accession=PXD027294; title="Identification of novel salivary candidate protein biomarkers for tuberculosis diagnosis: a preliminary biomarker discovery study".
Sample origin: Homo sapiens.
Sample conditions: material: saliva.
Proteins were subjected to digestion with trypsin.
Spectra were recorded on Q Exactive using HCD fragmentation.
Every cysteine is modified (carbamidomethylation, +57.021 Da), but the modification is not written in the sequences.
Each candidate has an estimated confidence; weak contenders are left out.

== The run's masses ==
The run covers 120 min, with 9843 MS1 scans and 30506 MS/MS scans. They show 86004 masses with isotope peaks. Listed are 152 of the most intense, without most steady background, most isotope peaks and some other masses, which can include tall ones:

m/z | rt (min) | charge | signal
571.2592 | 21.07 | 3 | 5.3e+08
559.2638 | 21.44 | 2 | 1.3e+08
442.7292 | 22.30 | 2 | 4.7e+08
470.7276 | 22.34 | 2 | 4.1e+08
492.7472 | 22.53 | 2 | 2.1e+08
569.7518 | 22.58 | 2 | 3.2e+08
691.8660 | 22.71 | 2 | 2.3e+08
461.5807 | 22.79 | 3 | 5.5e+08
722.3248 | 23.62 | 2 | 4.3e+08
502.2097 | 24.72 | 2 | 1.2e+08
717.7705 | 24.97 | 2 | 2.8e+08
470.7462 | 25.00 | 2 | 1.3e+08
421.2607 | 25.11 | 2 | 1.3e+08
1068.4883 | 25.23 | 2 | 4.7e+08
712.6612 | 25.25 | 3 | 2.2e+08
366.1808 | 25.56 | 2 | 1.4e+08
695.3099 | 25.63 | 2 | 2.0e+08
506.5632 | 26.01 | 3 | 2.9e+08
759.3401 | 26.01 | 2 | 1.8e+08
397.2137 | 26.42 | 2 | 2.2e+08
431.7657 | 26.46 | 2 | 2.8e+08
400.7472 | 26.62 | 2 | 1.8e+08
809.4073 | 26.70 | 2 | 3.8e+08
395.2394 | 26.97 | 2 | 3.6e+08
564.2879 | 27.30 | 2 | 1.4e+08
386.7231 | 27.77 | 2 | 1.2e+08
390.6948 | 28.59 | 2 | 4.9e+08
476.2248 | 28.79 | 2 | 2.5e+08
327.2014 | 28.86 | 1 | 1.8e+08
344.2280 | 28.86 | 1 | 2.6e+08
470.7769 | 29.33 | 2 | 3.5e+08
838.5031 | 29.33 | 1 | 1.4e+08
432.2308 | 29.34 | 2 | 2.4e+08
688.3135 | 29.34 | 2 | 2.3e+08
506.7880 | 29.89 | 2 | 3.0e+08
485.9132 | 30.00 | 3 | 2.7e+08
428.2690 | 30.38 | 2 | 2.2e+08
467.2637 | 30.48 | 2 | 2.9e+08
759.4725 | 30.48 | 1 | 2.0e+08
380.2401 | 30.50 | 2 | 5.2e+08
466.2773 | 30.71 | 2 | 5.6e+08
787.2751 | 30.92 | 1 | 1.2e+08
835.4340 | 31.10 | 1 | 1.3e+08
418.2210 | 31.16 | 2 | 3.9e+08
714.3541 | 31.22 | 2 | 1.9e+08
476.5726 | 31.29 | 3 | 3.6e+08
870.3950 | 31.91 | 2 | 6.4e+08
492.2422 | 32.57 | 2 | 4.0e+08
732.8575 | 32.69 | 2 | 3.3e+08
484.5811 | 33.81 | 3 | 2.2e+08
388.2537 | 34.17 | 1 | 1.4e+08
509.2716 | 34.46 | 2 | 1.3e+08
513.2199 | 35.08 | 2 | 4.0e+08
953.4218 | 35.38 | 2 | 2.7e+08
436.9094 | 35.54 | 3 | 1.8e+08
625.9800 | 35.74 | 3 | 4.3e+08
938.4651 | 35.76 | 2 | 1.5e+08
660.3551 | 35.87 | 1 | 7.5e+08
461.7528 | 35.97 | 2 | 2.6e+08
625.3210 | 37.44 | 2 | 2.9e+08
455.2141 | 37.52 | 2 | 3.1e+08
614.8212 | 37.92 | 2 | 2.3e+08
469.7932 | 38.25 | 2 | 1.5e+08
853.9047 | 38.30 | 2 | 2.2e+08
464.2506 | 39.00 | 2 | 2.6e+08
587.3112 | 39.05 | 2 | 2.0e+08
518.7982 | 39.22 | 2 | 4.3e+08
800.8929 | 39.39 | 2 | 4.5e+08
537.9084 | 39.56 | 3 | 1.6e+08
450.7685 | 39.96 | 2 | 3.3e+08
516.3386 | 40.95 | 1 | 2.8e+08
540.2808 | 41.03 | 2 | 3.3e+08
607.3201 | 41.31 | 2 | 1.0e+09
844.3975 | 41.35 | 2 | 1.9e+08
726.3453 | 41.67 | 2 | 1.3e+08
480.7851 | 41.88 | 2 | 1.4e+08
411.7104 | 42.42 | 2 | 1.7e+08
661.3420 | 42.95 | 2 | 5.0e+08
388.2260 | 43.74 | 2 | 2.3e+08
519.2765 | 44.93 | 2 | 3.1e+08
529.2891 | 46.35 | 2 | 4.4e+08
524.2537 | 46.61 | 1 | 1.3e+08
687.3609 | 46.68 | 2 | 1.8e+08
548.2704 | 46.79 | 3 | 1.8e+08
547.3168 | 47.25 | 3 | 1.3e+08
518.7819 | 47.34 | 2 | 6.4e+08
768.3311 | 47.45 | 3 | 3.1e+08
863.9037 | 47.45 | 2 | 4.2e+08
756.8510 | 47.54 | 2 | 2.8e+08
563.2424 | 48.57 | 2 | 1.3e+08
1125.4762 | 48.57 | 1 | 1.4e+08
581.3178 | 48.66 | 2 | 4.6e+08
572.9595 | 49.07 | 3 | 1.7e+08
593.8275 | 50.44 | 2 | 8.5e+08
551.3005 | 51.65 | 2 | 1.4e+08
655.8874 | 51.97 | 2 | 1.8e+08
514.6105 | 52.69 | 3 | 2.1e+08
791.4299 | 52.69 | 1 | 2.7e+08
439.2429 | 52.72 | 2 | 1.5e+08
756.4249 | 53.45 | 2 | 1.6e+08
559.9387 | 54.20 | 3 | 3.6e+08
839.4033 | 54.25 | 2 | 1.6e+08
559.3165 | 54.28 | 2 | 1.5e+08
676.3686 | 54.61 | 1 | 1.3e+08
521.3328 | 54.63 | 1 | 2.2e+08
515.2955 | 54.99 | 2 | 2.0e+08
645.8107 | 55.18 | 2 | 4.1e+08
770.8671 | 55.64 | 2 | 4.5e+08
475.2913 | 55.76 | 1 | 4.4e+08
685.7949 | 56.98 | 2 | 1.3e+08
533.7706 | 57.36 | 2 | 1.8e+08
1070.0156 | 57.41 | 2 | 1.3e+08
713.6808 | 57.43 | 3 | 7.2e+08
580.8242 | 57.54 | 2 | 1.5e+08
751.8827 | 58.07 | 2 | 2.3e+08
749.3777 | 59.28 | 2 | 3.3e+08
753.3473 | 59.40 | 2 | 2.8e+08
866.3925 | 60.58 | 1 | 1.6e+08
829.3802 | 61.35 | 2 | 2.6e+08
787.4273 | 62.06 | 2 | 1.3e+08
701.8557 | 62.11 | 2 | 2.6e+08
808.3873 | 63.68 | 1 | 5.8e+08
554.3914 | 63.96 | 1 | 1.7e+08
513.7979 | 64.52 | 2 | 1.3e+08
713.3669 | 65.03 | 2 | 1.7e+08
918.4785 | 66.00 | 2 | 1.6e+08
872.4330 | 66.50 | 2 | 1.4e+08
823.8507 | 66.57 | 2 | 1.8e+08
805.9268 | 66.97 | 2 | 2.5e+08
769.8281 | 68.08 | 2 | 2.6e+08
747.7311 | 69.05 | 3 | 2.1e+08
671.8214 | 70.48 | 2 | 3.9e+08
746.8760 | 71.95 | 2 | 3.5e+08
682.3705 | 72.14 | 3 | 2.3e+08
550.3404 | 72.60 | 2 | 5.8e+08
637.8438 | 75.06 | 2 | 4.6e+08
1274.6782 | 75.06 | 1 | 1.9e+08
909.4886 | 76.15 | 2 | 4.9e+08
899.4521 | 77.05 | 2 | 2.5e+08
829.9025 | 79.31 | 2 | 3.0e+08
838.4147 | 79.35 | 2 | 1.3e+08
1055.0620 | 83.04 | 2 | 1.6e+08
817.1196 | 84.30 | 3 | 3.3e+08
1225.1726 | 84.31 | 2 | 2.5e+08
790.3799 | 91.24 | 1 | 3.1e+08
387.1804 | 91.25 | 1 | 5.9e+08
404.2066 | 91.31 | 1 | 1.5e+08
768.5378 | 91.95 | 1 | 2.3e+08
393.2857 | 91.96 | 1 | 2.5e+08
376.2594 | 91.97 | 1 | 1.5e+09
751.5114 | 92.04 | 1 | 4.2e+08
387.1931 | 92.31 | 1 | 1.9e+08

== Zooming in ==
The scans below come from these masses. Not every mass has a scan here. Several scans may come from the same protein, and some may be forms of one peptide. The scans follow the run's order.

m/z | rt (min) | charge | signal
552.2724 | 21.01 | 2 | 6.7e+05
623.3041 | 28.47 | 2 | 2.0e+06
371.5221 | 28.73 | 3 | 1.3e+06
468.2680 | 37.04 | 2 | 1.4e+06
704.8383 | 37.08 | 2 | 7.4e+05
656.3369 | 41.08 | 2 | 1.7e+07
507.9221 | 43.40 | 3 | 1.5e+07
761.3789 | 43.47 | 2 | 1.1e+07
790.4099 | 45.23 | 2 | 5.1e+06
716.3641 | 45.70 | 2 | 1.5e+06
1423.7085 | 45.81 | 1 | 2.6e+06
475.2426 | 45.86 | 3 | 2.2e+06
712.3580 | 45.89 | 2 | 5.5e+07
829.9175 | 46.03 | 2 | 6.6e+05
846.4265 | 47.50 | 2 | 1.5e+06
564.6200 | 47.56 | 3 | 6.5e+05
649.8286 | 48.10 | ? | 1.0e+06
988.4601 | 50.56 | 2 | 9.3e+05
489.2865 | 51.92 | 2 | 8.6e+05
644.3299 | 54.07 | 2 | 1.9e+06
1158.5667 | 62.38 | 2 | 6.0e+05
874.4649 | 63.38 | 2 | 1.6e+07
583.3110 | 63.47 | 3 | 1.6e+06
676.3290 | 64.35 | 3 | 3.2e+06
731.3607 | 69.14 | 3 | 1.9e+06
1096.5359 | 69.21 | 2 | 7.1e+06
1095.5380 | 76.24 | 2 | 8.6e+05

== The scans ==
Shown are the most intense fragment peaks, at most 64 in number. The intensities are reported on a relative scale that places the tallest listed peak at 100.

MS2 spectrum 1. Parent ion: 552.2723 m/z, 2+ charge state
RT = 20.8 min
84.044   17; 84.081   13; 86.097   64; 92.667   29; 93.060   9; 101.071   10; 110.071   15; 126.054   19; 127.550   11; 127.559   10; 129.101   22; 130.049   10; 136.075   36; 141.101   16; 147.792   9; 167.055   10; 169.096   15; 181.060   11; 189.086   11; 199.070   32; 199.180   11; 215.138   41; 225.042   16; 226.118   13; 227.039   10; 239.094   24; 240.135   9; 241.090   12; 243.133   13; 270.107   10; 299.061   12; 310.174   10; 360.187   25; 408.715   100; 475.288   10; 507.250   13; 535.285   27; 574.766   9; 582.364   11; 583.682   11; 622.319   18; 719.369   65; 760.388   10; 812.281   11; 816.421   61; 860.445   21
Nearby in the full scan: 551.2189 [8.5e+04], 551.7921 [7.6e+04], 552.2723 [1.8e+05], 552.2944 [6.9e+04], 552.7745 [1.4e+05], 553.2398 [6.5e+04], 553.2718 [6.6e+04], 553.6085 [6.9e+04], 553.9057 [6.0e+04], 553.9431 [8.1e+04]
Labelled peaks: Imm-E-H2O = 84.044, Imm-K-NH3 = 84.081, Imm-Q = 101.071, y1-H2O = 129.101, Imm-Y = 136.075, internal AP-CO = 141.101, internal AP = 169.096, a2 = 189.086, b2-H2O = 199.070, internal PQ = 226.118, b3-H2O = 270.107, y2 = 310.174, y6++ = 360.187, y7++ = 408.715, internal PPSPQ = 507.250, y4 = 535.285, y5 = 622.319, y6 = 719.369, y7 = 816.421
Interpretation: ESAPPSPQYK
Confidence: secure
Other possibilities: n/a
Source protein: Gamma-glutamylcyclotransferase (GGCT, O75223)

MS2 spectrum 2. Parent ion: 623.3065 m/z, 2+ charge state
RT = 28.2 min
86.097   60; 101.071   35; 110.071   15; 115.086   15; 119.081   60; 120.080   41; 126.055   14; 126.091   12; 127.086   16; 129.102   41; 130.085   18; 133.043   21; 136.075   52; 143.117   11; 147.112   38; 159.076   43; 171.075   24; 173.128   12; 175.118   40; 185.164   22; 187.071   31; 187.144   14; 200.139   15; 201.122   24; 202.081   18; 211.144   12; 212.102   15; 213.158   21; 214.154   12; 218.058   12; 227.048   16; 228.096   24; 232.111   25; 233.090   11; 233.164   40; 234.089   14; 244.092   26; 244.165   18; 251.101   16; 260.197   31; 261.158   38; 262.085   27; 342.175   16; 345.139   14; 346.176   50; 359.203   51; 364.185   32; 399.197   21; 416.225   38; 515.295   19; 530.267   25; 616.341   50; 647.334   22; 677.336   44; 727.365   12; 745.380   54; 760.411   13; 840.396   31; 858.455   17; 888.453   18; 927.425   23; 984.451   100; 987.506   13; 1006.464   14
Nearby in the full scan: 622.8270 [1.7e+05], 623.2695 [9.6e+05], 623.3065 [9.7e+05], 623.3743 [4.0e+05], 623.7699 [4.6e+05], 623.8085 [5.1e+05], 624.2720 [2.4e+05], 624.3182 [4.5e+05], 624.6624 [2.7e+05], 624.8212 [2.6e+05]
Labelled peaks: Imm-L/I = 86.097, a2 = 159.076, y1 = 175.118, b2 = 187.071, y3-NH3 = 342.175, y3 = 359.203, y7-H2O++ = 364.185, y5 = 515.295, y10++ = 530.267, y6 = 616.341, y7-H2O = 727.365, y7 = 745.380, y8 = 858.455, b10 = 984.451
Interpretation: DASNLETGVPSR
Confidence: secure
Other possibilities: n/a
Source protein: Immunoglobulin kappa variable 1-33 (IGKV1-33, P01594)

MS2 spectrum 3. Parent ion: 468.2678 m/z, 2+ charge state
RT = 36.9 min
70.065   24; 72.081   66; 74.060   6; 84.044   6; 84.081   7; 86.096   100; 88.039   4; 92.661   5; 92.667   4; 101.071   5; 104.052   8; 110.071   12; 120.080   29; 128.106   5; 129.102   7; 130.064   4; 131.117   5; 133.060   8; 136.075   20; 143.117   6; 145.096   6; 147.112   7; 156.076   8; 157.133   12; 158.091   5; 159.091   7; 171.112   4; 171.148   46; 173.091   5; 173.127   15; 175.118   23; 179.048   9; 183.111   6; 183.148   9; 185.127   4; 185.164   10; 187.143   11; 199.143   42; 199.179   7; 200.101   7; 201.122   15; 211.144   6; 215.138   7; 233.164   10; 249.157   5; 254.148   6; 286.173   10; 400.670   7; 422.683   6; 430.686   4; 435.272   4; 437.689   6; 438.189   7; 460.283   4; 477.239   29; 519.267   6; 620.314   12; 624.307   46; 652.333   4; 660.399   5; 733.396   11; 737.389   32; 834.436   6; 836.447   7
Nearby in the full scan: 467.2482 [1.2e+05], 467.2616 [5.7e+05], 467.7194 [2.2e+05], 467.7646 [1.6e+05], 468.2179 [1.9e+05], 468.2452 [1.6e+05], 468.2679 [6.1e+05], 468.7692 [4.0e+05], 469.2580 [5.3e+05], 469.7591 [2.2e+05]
Labelled peaks: Imm-V = 72.081, Imm-Q-NH3 = 84.044, Imm-L/I = 86.096, Imm-Q = 101.071, Imm-F = 120.080, y1-NH3 = 158.091, a2 = 171.148, y1 = 175.118, b2 = 199.143, b3 = 286.173, y3 = 435.272, y6 = 737.389, y7 = 836.447
Interpretation: VVSQSFIR
Confidence: secure
Other possibilities: n/a
Source protein: Tudor domain-containing protein 15 (TDRD15, B5MCY1)

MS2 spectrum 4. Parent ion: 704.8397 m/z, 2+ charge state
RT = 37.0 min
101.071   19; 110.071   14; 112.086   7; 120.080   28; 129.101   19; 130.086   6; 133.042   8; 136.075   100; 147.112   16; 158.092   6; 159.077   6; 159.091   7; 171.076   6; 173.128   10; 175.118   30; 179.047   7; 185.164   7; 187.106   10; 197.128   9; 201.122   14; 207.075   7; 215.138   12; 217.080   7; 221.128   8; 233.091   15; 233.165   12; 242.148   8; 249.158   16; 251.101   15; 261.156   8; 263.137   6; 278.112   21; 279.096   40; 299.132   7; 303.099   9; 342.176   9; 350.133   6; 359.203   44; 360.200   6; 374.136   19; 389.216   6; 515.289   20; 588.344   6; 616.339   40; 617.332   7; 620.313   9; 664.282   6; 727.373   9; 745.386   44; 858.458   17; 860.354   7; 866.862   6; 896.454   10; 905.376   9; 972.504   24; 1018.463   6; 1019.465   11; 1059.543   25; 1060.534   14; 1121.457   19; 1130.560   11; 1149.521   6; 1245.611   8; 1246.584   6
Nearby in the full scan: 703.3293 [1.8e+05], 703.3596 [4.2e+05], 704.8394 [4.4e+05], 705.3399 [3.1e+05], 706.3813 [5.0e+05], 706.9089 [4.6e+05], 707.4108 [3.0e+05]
Compared with scan 2, the neutral mass is about 163.07 Da heavier. Recurring here: scan 2's y1, y3, y5, y6, y7 and y8. Shifted by that mass: that scan's b2 to 350.133 (b3 here).
Labelled peaks: Imm-R-NH3 = 112.086, Imm-Y = 136.075, y1-NH3 = 158.092, internal AS = 159.077, y1 = 175.118, internal VP = 197.128, a2 = 251.101, b2 = 279.096, y3-NH3 = 342.176, b3 = 350.133, y3 = 359.203, y5 = 515.289, y6 = 616.339, b6 = 664.282, y7-H2O = 727.373, y7 = 745.386, y8 = 858.458, y9 = 972.504, y10 = 1059.543, y11 = 1130.560, y12 = 1245.611
Interpretation: YDASNLETGVPSR
Confidence: secure
Other possibilities: n/a
Source protein: Immunoglobulin kappa variable 1-33 (IGKV1-33, P01594)

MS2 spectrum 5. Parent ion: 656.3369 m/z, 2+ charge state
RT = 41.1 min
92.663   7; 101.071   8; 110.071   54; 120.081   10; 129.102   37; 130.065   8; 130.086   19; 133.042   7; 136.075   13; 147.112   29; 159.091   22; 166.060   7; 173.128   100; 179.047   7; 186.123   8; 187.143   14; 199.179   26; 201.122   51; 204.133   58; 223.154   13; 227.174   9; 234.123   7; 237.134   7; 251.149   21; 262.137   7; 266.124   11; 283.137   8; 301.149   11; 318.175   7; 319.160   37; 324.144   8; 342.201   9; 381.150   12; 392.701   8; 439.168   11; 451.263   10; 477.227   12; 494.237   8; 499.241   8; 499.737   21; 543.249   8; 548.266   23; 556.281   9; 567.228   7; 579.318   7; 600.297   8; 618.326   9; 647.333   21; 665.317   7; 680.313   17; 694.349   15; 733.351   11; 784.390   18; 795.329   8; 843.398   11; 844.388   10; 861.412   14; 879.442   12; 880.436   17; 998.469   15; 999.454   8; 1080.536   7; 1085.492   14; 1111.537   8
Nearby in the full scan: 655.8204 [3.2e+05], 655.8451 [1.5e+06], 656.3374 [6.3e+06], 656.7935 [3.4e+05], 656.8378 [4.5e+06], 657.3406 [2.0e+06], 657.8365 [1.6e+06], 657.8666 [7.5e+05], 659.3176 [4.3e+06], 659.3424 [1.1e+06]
Labelled peaks: Imm-H = 110.071, y1-H2O = 129.102, y1-NH3 = 130.086, y1 = 147.112, Imm-W = 159.091, a2 = 199.179, b2 = 227.174, y2 = 262.137, y5-NH3++ = 266.124, b3 = 342.201, y7++ = 392.701, internal DWH = 439.168, y4 = 477.227, y9++ = 543.249, y5 = 548.266, y6 = 647.333, y7 = 784.390, y9 = 1085.492
Interpretation: ILDWHVANTDK
Confidence: secure
Other possibilities: n/a
Source protein: Transaldolase (TALDO1, P37837)

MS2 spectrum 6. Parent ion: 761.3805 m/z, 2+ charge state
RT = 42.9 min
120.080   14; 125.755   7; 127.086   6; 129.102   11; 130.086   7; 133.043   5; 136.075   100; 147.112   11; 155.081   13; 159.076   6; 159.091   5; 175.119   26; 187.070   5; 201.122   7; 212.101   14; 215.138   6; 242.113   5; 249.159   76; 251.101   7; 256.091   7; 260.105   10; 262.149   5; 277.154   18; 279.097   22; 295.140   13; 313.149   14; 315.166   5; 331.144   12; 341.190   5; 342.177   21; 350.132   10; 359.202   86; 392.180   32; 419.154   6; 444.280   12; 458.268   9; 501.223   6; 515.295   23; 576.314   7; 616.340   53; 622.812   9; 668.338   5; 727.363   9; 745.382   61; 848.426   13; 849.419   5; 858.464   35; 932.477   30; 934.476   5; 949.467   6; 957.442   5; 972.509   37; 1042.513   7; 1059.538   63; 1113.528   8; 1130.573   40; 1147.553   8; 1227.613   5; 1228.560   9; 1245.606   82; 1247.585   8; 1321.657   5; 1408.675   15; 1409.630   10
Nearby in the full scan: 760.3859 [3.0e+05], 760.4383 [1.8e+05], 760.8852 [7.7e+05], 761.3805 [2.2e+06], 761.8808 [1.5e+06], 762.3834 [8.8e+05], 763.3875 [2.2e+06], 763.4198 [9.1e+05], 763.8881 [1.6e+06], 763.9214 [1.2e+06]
Compared with scan 4, the neutral mass is about 113.08 Da heavier. Shared peaks include that scan's y5, y6, y7, y8, y9, y10, y11 and y12. Moved by the same mass: scan 4's b2 to 392.180 (b3 here).
Labelled peaks: Imm-Y = 136.075, internal AS = 159.076, y1 = 175.119, internal DA = 187.070, a2 = 249.159, internal YD-CO = 251.101, y2 = 262.149, b2 = 277.154, internal YD = 279.097, internal SNL = 315.166, y3-H2O = 341.190, y3-NH3 = 342.177, internal YDA = 350.132, y3 = 359.202, b3 = 392.180, y4 = 458.268, y5 = 515.295, y6 = 616.340, y7-H2O = 727.363, y7 = 745.382, y8 = 858.464, y9 = 972.509, y10-NH3 = 1042.513, y10 = 1059.538, y11 = 1130.573, y12 = 1245.606, y13 = 1408.675
Interpretation: IYDASNLETGVPSR
Confidence: secure
Other possibilities: n/a
Source protein: Immunoglobulin kappa variable 1-33 (IGKV1-33, P01594)

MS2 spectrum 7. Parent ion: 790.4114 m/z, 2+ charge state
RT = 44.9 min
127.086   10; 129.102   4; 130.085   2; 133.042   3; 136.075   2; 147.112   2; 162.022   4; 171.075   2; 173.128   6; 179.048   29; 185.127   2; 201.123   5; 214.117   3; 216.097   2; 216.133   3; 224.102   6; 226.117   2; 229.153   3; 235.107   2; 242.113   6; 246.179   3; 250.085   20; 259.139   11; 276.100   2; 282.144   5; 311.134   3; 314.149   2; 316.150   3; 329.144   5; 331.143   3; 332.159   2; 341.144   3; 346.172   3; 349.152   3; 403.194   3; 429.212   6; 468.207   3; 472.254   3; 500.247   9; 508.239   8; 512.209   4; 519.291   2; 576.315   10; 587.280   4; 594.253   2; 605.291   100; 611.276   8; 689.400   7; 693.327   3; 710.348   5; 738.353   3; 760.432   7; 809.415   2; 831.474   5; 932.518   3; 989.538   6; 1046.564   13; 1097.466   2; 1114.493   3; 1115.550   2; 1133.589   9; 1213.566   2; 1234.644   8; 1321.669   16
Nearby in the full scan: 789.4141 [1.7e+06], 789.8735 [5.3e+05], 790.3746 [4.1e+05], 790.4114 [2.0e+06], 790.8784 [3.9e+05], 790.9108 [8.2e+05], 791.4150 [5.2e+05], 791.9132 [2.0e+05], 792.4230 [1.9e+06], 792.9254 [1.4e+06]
Labelled peaks: y1-H2O = 129.102, y1-NH3 = 130.085, Imm-C(cam) = 133.042, y1 = 147.112, y2-NH3 = 229.153, y2 = 246.179, y4 = 519.291, y5 = 576.315, b12++ = 611.276, y6 = 689.400, y7 = 760.432, y8 = 831.474, y9 = 932.518
Interpretation: RSTSESTAALGCLVK
Confidence: probable
Other possibilities: n/a
Source protein: Immunoglobulin heavy constant gamma 2 (IGHG2, P01859) (or a close relative)

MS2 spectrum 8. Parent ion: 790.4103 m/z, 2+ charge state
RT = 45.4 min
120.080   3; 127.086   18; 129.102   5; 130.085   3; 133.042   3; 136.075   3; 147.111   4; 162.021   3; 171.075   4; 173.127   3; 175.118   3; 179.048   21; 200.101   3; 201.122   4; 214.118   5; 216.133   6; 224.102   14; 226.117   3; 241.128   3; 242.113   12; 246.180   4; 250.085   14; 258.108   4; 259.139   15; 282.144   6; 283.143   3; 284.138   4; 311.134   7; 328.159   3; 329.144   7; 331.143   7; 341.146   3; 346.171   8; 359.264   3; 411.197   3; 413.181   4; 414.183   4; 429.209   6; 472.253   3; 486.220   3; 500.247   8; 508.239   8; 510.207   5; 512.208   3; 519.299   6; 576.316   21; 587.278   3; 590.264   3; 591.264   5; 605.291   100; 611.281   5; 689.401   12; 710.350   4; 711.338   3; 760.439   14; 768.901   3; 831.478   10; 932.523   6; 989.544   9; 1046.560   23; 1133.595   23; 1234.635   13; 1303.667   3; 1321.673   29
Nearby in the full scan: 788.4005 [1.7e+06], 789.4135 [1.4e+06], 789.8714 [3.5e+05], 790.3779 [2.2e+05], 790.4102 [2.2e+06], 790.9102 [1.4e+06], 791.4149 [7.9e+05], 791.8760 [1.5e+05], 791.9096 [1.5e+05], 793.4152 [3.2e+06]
Same precursor as scan 7. The peaks in common include that scan's y1, y2, y4, y5, y6, y7, y8 and y9.
Labelled peaks: y1-H2O = 129.102, y1-NH3 = 130.085, Imm-C(cam) = 133.042, y1 = 147.111, y2 = 246.180, b3-NH3 = 328.159, y3 = 359.264, y4 = 519.299, y5 = 576.316, b12++ = 611.281, y6 = 689.401, y7 = 760.439, y8 = 831.478, y9 = 932.523
Interpretation: RSTSESTAALGCLVK
Confidence: secure
Other possibilities: n/a
Source protein: Immunoglobulin heavy constant gamma 2 (IGHG2, P01859) (or a close relative)

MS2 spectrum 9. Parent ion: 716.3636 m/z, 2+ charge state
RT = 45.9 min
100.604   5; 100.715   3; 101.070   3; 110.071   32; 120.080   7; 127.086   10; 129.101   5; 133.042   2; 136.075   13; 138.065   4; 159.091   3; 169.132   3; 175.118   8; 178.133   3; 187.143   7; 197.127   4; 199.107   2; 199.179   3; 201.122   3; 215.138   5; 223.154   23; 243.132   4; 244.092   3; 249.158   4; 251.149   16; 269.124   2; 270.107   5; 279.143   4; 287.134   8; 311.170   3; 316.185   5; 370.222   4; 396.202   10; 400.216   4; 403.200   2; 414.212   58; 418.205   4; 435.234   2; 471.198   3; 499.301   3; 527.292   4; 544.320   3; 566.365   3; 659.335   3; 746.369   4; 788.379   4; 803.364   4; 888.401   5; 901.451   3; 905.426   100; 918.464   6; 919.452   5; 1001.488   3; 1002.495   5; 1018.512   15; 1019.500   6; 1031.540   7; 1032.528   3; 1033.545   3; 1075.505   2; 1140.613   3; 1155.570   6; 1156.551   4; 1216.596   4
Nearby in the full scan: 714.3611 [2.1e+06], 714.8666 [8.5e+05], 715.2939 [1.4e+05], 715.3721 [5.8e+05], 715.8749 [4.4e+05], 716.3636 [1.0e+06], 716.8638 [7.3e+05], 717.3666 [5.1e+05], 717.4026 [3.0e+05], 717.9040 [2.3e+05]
Labelled peaks: Imm-H = 110.071, Imm-C(cam) = 133.042, Imm-Y = 136.075, internal PV-CO = 169.132, y1 = 175.118, internal PV = 197.127, internal LH-CO = 223.154, a2 = 249.158, internal LH = 251.149, internal PVN = 311.170, b3-H2O = 396.202, b3 = 414.212, y3-NH3 = 418.205, y3 = 435.234, internal PVNC = 471.198, a4 = 499.301, b4 = 527.292, y7-NH3 = 888.401, y7 = 905.426, y8-NH3 = 1001.488, y8 = 1018.512, y9 = 1155.570
Interpretation: YLHIPVNCPYR
Confidence: secure
Other possibilities: n/a
Source protein: Catalase (CAT, P04040)

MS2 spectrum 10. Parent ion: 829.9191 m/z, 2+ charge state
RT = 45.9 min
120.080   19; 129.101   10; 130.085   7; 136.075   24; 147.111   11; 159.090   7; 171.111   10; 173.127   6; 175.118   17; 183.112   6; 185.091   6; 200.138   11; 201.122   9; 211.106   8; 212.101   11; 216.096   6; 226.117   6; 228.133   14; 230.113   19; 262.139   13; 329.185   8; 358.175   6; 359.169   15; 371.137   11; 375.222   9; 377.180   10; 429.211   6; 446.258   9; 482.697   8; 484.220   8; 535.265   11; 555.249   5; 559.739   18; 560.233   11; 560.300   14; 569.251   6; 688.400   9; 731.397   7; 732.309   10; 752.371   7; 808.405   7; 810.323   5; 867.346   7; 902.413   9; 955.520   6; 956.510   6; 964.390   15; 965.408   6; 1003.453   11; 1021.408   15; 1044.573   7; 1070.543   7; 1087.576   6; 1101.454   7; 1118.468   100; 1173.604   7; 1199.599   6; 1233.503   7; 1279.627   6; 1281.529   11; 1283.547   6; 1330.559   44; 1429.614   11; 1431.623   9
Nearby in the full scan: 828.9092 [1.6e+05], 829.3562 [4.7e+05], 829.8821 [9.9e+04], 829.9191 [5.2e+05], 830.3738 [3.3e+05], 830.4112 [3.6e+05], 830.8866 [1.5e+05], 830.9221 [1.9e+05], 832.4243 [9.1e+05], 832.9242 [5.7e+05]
Labelled peaks: no assignments
Interpretation: unknown

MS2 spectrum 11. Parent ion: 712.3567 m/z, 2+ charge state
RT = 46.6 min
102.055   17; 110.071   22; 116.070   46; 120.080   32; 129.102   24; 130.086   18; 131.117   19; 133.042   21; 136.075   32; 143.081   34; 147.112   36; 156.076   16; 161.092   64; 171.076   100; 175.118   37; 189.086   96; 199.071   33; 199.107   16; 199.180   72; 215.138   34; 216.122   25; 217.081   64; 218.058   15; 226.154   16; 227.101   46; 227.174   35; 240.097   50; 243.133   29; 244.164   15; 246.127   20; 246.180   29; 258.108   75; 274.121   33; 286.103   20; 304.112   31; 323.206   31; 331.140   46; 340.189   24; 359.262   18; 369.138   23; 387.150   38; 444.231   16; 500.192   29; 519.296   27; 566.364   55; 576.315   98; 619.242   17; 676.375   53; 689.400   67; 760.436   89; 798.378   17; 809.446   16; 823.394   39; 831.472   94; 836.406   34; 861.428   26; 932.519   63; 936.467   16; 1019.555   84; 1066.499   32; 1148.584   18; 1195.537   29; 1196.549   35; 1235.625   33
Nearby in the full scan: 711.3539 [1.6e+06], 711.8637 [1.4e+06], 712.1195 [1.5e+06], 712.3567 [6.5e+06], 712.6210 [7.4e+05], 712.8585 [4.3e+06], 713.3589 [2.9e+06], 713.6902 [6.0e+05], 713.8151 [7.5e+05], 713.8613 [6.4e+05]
Against scan 8, the neutral mass is about 156.11 Da lighter. Recurring here: that scan's y2, y3, y4, y5, y6, y7, y8 and y9.
Labelled peaks: Imm-E = 102.055, y1-H2O = 129.102, y1-NH3 = 130.086, Imm-C(cam) = 133.042, internal AA = 143.081, y1 = 147.112, a2 = 161.092, b2-H2O = 171.076, b2 = 189.086, internal SE-H2O = 199.071, internal SE = 217.081, internal GC = 218.058, internal CL-CO = 246.127, y2 = 246.180, b3-H2O = 258.108, internal CL = 274.121, internal SES-H2O = 286.103, internal SES = 304.112, internal LGC = 331.140, y3 = 359.262, b4-H2O = 387.150, y4 = 519.296, y5 = 576.315, y6 = 689.400, y7 = 760.436, y8 = 831.472, y9 = 932.519, y10 = 1019.555, y11 = 1148.584, y12 = 1235.625
Interpretation: STSESTAALGCLVK
Confidence: secure
Other possibilities: n/a
Source protein: Immunoglobulin heavy constant gamma 2 (IGHG2, P01859) (or a close relative)

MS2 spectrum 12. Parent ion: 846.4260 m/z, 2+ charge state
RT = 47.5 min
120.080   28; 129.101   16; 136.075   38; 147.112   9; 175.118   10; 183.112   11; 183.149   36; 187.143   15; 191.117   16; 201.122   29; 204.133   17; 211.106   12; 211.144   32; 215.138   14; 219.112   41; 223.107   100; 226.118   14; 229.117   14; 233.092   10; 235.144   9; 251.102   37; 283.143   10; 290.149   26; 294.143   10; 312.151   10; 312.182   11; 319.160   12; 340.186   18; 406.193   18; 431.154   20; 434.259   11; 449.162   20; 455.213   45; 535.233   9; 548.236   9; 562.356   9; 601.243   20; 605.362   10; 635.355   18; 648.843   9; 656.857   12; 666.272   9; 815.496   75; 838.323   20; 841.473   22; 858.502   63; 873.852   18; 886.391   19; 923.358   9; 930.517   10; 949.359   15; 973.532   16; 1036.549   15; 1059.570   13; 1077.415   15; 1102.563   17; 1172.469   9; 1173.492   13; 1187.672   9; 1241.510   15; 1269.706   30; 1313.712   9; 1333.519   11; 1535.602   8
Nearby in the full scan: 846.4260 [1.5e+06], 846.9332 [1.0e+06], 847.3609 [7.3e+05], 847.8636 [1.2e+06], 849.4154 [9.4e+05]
Labelled peaks: y1-H2O = 129.101, Imm-Y = 136.075, y1 = 147.112, a2 = 223.107, b2-H2O = 233.092, b2 = 251.102, internal EPL = 340.186, y4 = 434.259, internal PLED = 455.213, y5 = 605.362, y12++ = 656.857, y8-NH3 = 841.473, y8 = 858.502, y9 = 973.532, y10 = 1102.563
Interpretation: SYEPLEDPGVK[Carbamyl]SVTK
Confidence: probable
Other possibilities: n/a
Source protein: Transaldolase (TALDO1, P37837)

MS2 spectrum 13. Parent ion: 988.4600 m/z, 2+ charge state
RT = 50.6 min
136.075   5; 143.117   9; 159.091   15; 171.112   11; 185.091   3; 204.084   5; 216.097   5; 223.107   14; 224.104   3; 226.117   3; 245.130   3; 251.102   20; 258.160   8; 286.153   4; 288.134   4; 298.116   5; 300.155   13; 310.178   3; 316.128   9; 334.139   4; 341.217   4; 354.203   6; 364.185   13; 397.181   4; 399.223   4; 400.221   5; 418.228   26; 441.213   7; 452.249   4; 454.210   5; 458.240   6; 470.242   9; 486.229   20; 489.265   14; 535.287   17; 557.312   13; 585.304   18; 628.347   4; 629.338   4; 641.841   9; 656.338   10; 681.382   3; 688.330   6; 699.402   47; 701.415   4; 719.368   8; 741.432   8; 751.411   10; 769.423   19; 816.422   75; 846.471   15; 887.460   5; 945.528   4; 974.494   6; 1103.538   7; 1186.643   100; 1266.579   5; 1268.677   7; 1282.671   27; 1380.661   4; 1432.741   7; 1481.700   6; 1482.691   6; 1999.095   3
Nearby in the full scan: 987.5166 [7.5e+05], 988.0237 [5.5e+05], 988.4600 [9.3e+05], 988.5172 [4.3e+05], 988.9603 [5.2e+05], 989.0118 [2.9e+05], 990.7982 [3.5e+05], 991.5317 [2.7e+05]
Compared with scan 1, the neutral mass is about 872.38 Da heavier. The peaks in common include that scan's y2, y4, y6 and y7.
Labelled peaks: Imm-Y = 136.075, a2 = 223.107, b2 = 251.102, y2 = 310.178, b3 = 364.185, y4 = 535.287, y6 = 719.368, y7 = 816.422, y8 = 887.460, y9 = 974.494, y10 = 1103.538, y11 = 1266.579, y12 = 1380.661, y13 = 1481.700, y13 isotope = 1482.691
Interpretation: SYLMTNYESAPPSPQYK
Confidence: secure
Other possibilities: n/a
Source protein: Gamma-glutamylcyclotransferase (GGCT, O75223)

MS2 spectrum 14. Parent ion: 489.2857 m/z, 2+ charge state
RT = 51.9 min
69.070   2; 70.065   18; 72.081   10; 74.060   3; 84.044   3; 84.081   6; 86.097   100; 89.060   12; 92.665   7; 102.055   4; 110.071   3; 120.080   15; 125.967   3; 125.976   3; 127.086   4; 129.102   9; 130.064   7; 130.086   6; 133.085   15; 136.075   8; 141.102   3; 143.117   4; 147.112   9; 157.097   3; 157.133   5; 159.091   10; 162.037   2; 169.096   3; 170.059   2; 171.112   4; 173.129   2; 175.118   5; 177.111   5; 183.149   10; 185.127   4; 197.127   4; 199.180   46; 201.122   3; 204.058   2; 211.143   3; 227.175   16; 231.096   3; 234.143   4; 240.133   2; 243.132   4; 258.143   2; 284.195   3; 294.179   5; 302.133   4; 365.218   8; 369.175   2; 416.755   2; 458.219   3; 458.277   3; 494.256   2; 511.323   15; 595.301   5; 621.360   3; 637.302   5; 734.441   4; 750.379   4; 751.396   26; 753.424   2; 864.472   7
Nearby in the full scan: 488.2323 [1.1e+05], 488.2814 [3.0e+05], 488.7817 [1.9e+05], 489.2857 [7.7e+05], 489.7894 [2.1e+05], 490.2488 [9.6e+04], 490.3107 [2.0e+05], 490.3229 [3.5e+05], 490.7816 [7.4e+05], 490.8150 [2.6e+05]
Labelled peaks: Imm-V = 72.081, Imm-T = 74.060, Imm-E-H2O = 84.044, Imm-K-NH3 = 84.081, Imm-L/I = 86.097, Imm-E = 102.055, Imm-F = 120.080, y1-H2O = 129.102, y1-NH3 = 130.086, internal LG-CO = 143.117, y1 = 147.112, internal GV = 157.097, internal LG = 171.112, internal VT-CO = 173.129, a2 = 199.180, internal VT = 201.122, b2 = 227.175, internal TE = 231.096, internal GVT-H2O = 240.133, internal GVT = 258.143, b3 = 284.195, y2 = 294.179, internal TEA = 302.133, y3 = 365.218, y4 = 494.256, y5 = 595.301, y7 = 751.396, y8 = 864.472
Interpretation: ILGVTEAFK
Confidence: secure
Other possibilities: n/a
Source protein: Aspartate aminotransferase, mitochondrial (GOT2, P00505)

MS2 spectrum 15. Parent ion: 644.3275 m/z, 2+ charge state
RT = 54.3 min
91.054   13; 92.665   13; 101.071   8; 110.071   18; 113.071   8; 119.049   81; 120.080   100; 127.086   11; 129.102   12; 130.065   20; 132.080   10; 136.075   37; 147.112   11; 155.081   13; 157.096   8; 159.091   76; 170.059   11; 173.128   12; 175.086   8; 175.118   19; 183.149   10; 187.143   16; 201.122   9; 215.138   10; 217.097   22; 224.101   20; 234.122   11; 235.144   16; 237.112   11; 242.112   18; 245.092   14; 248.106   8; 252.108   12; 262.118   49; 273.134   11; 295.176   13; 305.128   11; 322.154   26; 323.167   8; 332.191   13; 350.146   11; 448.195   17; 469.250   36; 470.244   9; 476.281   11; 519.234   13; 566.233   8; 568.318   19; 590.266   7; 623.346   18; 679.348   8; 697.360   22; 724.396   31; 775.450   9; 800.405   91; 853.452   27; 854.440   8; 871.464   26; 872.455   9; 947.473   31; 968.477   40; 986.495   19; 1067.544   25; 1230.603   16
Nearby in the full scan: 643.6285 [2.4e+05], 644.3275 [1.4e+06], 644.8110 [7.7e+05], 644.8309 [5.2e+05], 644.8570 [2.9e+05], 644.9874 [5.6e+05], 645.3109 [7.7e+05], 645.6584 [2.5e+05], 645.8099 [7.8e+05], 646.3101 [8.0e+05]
Labelled peaks: Imm-F = 120.080, a2 = 127.086, b2 = 155.081, y1 = 175.118, b3-H2O = 224.101, b3 = 242.112, b4-H2O = 323.167, y4 = 519.234, y5 = 590.266, y7 = 800.405, y8 = 947.473
Interpretation: GPSVFPLAPCSR
Confidence: secure
Other possibilities: n/a
Source protein: Immunoglobulin heavy constant gamma 2 (IGHG2, P01859) (or a close relative)

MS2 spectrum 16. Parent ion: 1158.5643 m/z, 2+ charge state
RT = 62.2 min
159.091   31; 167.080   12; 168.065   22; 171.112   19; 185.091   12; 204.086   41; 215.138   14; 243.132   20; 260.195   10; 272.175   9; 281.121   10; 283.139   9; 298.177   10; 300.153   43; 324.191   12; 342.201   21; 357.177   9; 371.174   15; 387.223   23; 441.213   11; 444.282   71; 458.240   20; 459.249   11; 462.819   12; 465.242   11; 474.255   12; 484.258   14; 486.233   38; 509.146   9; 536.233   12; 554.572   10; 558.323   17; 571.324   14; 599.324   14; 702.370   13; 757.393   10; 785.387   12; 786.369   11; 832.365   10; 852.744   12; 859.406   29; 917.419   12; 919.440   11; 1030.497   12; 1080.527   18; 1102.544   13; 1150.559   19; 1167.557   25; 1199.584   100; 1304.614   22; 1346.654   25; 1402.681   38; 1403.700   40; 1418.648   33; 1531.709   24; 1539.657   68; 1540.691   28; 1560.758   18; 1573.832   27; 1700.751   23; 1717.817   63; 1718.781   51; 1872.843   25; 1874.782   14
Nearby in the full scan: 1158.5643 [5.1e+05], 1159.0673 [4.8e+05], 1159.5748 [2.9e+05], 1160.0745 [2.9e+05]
Labelled peaks: Imm-W = 159.091, b2 = 171.112, y2 = 260.195, internal PSL = 298.177, b3 = 300.153, internal EIN = 357.177, y4 = 444.282, a4 = 458.240, b4 = 486.233, y5 = 558.323, a5 = 571.324, b5 = 599.324, b7 = 785.387, y16++ = 859.406, y8-NH3 = 919.440, y10 = 1080.527, y11 = 1167.557, y12 = 1304.614, y13 = 1418.648, y16 = 1717.817, b17 = 1872.843
Interpretation: GLEWIGEINHSGSTNYNPSLK
Confidence: secure
Other possibilities: n/a
Source protein: Immunoglobulin heavy variable 4-34 (IGHV4-34, P06331)

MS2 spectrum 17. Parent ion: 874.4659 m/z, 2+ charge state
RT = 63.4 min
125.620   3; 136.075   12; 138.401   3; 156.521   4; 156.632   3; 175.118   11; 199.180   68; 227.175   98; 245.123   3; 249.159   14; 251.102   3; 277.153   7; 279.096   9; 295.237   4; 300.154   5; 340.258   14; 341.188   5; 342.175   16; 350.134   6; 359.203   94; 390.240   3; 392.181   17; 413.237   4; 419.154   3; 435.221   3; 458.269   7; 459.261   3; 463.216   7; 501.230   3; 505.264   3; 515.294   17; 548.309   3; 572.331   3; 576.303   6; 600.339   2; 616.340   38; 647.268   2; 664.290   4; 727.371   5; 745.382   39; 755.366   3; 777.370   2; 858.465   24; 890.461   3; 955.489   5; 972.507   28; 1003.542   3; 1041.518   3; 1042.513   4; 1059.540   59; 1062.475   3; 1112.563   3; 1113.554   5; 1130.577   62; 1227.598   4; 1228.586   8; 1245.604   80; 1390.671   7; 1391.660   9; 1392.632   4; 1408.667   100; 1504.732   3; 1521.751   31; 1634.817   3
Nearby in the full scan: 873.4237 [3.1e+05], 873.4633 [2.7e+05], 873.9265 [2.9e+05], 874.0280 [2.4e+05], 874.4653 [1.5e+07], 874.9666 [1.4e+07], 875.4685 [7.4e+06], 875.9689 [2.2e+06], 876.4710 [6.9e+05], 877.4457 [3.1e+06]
Relative to scan 6, the neutral mass is about 226.17 Da heavier. The peaks in common include scan 6's y6, y7, y8, y9, y10, y11, y12 and y13.
Labelled peaks: Imm-Y = 136.075, y1 = 175.118, a2 = 199.180, b2 = 227.175, y2-NH3 = 245.123, internal IY-CO = 249.159, internal YD-CO = 251.102, internal IY = 277.153, internal YD = 279.096, b3 = 340.258, y3-H2O = 341.188, y3-NH3 = 342.175, internal YDA = 350.134, y3 = 359.203, internal LIY = 390.240, internal IYD = 392.181, y4 = 458.269, internal IYDA = 463.216, internal LIYD = 505.264, y5 = 515.294, b5-H2O = 600.339, y6 = 616.340, y7-H2O = 727.371, y7 = 745.382, y8 = 858.465, b8 = 890.461, y9-NH3 = 955.489, y9 = 972.507, b9 = 1003.542, y10-NH3 = 1042.513, y10 = 1059.540, y11-H2O = 1112.563, y11-NH3 = 1113.554, y11 = 1130.577, y12-H2O = 1227.598, y12-NH3 = 1228.586, y12 = 1245.604, y13 = 1408.667, y14-NH3 = 1504.732, y14 = 1521.751
Interpretation: LLIYDASNLETGVPSR
Confidence: secure
Other possibilities: n/a
Source protein: Immunoglobulin kappa variable 1-33 (IGKV1-33, P01594)

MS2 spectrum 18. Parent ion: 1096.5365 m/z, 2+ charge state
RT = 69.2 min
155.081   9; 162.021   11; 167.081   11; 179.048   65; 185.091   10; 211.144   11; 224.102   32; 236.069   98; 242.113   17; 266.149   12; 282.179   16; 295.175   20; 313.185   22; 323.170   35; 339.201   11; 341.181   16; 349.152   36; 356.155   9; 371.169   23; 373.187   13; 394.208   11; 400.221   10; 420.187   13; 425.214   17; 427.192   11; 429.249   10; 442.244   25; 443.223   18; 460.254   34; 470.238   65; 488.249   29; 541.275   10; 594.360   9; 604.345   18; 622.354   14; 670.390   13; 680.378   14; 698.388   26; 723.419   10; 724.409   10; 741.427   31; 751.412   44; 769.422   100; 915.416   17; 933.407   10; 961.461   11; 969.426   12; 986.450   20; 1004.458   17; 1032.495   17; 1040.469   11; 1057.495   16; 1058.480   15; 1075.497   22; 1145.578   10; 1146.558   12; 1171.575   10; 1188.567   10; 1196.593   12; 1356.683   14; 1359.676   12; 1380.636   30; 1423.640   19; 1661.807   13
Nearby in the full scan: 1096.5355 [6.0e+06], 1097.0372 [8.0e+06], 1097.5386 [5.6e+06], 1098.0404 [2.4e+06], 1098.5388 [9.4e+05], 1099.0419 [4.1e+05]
Compared with scan 15, this peptide measures about 904.42 Da heavier. Recurring here: scan 15's b2 and b3. Shifted by that mass: that scan's y4 to 1423.640 (y14 here).
Labelled peaks: b2 = 155.081, b3-H2O = 224.102, b3 = 242.113, internal PLA = 282.179, y4-H2O = 313.185, b4-H2O = 323.170, b4 = 341.181, internal FPLA = 429.249, a5 = 460.254, b5-H2O = 470.238, b5 = 488.249, a7 = 670.390, b7-H2O = 680.378, b7 = 698.388, a8 = 741.427, b8-H2O = 751.412, b8 = 769.422, y14 = 1423.640
Interpretation: GPSVFPLAPCSRSTSESTAALG
Confidence: probable
Other possibilities: n/a
Source protein: Immunoglobulin heavy constant gamma 2 (IGHG2, P01859) (or a close relative)

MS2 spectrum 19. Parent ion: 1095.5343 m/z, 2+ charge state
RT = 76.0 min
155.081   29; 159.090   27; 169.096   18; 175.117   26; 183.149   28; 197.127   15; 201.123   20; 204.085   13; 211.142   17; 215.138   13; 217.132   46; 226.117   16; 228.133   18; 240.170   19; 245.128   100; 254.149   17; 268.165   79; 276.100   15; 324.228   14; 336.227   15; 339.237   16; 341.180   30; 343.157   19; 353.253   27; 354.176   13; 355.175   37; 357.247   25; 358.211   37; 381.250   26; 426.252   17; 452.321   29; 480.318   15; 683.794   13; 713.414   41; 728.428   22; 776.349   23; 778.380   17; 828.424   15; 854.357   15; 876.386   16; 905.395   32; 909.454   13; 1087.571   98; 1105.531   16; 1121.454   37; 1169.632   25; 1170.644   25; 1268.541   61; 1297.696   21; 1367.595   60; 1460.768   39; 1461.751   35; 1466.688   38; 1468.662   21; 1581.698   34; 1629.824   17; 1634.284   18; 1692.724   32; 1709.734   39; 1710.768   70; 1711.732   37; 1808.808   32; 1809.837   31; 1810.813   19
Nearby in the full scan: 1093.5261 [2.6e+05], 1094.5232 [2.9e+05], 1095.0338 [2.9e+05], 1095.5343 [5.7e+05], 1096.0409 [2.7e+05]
Labelled peaks: b2 = 155.081, y1 = 175.117, a3 = 240.170, b3 = 268.165, internal PLL = 324.228, a4 = 353.253, b4 = 381.250, a5 = 452.321, b5 = 480.318, y6 = 776.349, y7 = 905.395, y9 = 1121.454, y10 = 1268.541, y11 = 1367.595, y12 = 1466.688, y13 = 1581.698, y14-NH3 = 1692.724, y14 = 1709.734, y15 = 1808.808
Interpretation: GPLLVQDVVFTDEMAHFDR picked at isotope +1
Confidence: probable
Other possibilities: GPLLVQ[Deamidated]DVVFTDEMAHFDR (outside chance)
Either deamidation, or the instrument picked a heavier isotope.
Source protein: Catalase (CAT, P04040)

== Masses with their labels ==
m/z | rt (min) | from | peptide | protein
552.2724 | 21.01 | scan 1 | ESAPPSPQYK | GGCT
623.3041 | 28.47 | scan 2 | DASNLETGVPSR | IGKV1-33
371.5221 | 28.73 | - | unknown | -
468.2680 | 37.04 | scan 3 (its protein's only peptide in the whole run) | VVSQSFIR | TDRD15 (rests on one peptide)
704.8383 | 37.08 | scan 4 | YDASNLETGVPSR | IGKV1-33
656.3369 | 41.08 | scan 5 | ILDWHVANTDK | TALDO1
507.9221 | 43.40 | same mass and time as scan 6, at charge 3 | IYDASNLETGVPSR | IGKV1-33
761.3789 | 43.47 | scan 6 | IYDASNLETGVPSR | IGKV1-33
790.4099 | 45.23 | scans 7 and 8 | RSTSESTAALGCLVK | IGHG2 (or a close relative)
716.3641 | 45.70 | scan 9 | YLHIPVNCPYR | CAT
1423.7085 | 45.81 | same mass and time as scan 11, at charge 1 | STSESTAALGCLVK | IGHG2 (or a close relative)
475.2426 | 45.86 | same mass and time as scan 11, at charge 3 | STSESTAALGCLVK | IGHG2 (or a close relative)
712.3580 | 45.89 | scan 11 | STSESTAALGCLVK | IGHG2 (or a close relative)
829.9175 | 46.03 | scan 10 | unknown | -
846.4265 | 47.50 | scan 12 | SYEPLEDPGVK[Carbamyl]SVTK | TALDO1
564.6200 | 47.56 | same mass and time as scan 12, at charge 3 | SYEPLEDPGVK[Carbamyl]SVTK | TALDO1
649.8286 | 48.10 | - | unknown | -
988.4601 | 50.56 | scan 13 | SYLMTNYESAPPSPQYK | GGCT
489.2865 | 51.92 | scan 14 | ILGVTEAFK | GOT2
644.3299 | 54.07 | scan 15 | GPSVFPLAPCSR | IGHG2 (or a close relative)
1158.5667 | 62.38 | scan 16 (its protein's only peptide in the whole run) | GLEWIGEINHSGSTNYNPSLK | IGHV4-34 (rests on one peptide)
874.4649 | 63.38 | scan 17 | LLIYDASNLETGVPSR | IGKV1-33
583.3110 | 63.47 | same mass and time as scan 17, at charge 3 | LLIYDASNLETGVPSR | IGKV1-33
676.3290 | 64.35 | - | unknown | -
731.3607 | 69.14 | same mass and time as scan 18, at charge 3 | GPSVFPLAPCSRSTSESTAALG | IGHG2 (or a close relative)
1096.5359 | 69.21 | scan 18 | GPSVFPLAPCSRSTSESTAALG | IGHG2 (or a close relative)
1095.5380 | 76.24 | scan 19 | GPLLVQDVVFTDEMAHFDR picked at isotope +1 | CAT

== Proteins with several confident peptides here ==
- Scans 1 and 13: 2 peptides of Gamma-glutamylcyclotransferase (GGCT, O75223). These scans cover residues 124-140 of its 188 residues.
- Scans 2, 4, 6 and 17: 4 peptides of Immunoglobulin kappa variable 1-33 (IGKV1-33, P01594). These scans cover residues 68-83 of its 117 residues.
- Scans 5 and 12: 2 peptides of Transaldolase (TALDO1, P37837). These scans cover residues 193-203 and 205-219 of its 337 residues.
- Scans 7, 8, 11, 15 and 18: 4 peptides of Immunoglobulin heavy constant gamma 2 (IGHG2, P01859). These scans cover residues 5-30 of its 395 residues. Each could also come from a close relative.
- Scans 9 and 19: 2 peptides of Catalase (CAT, P04040). These scans cover residues 48-66 and 370-380 of its 527 residues.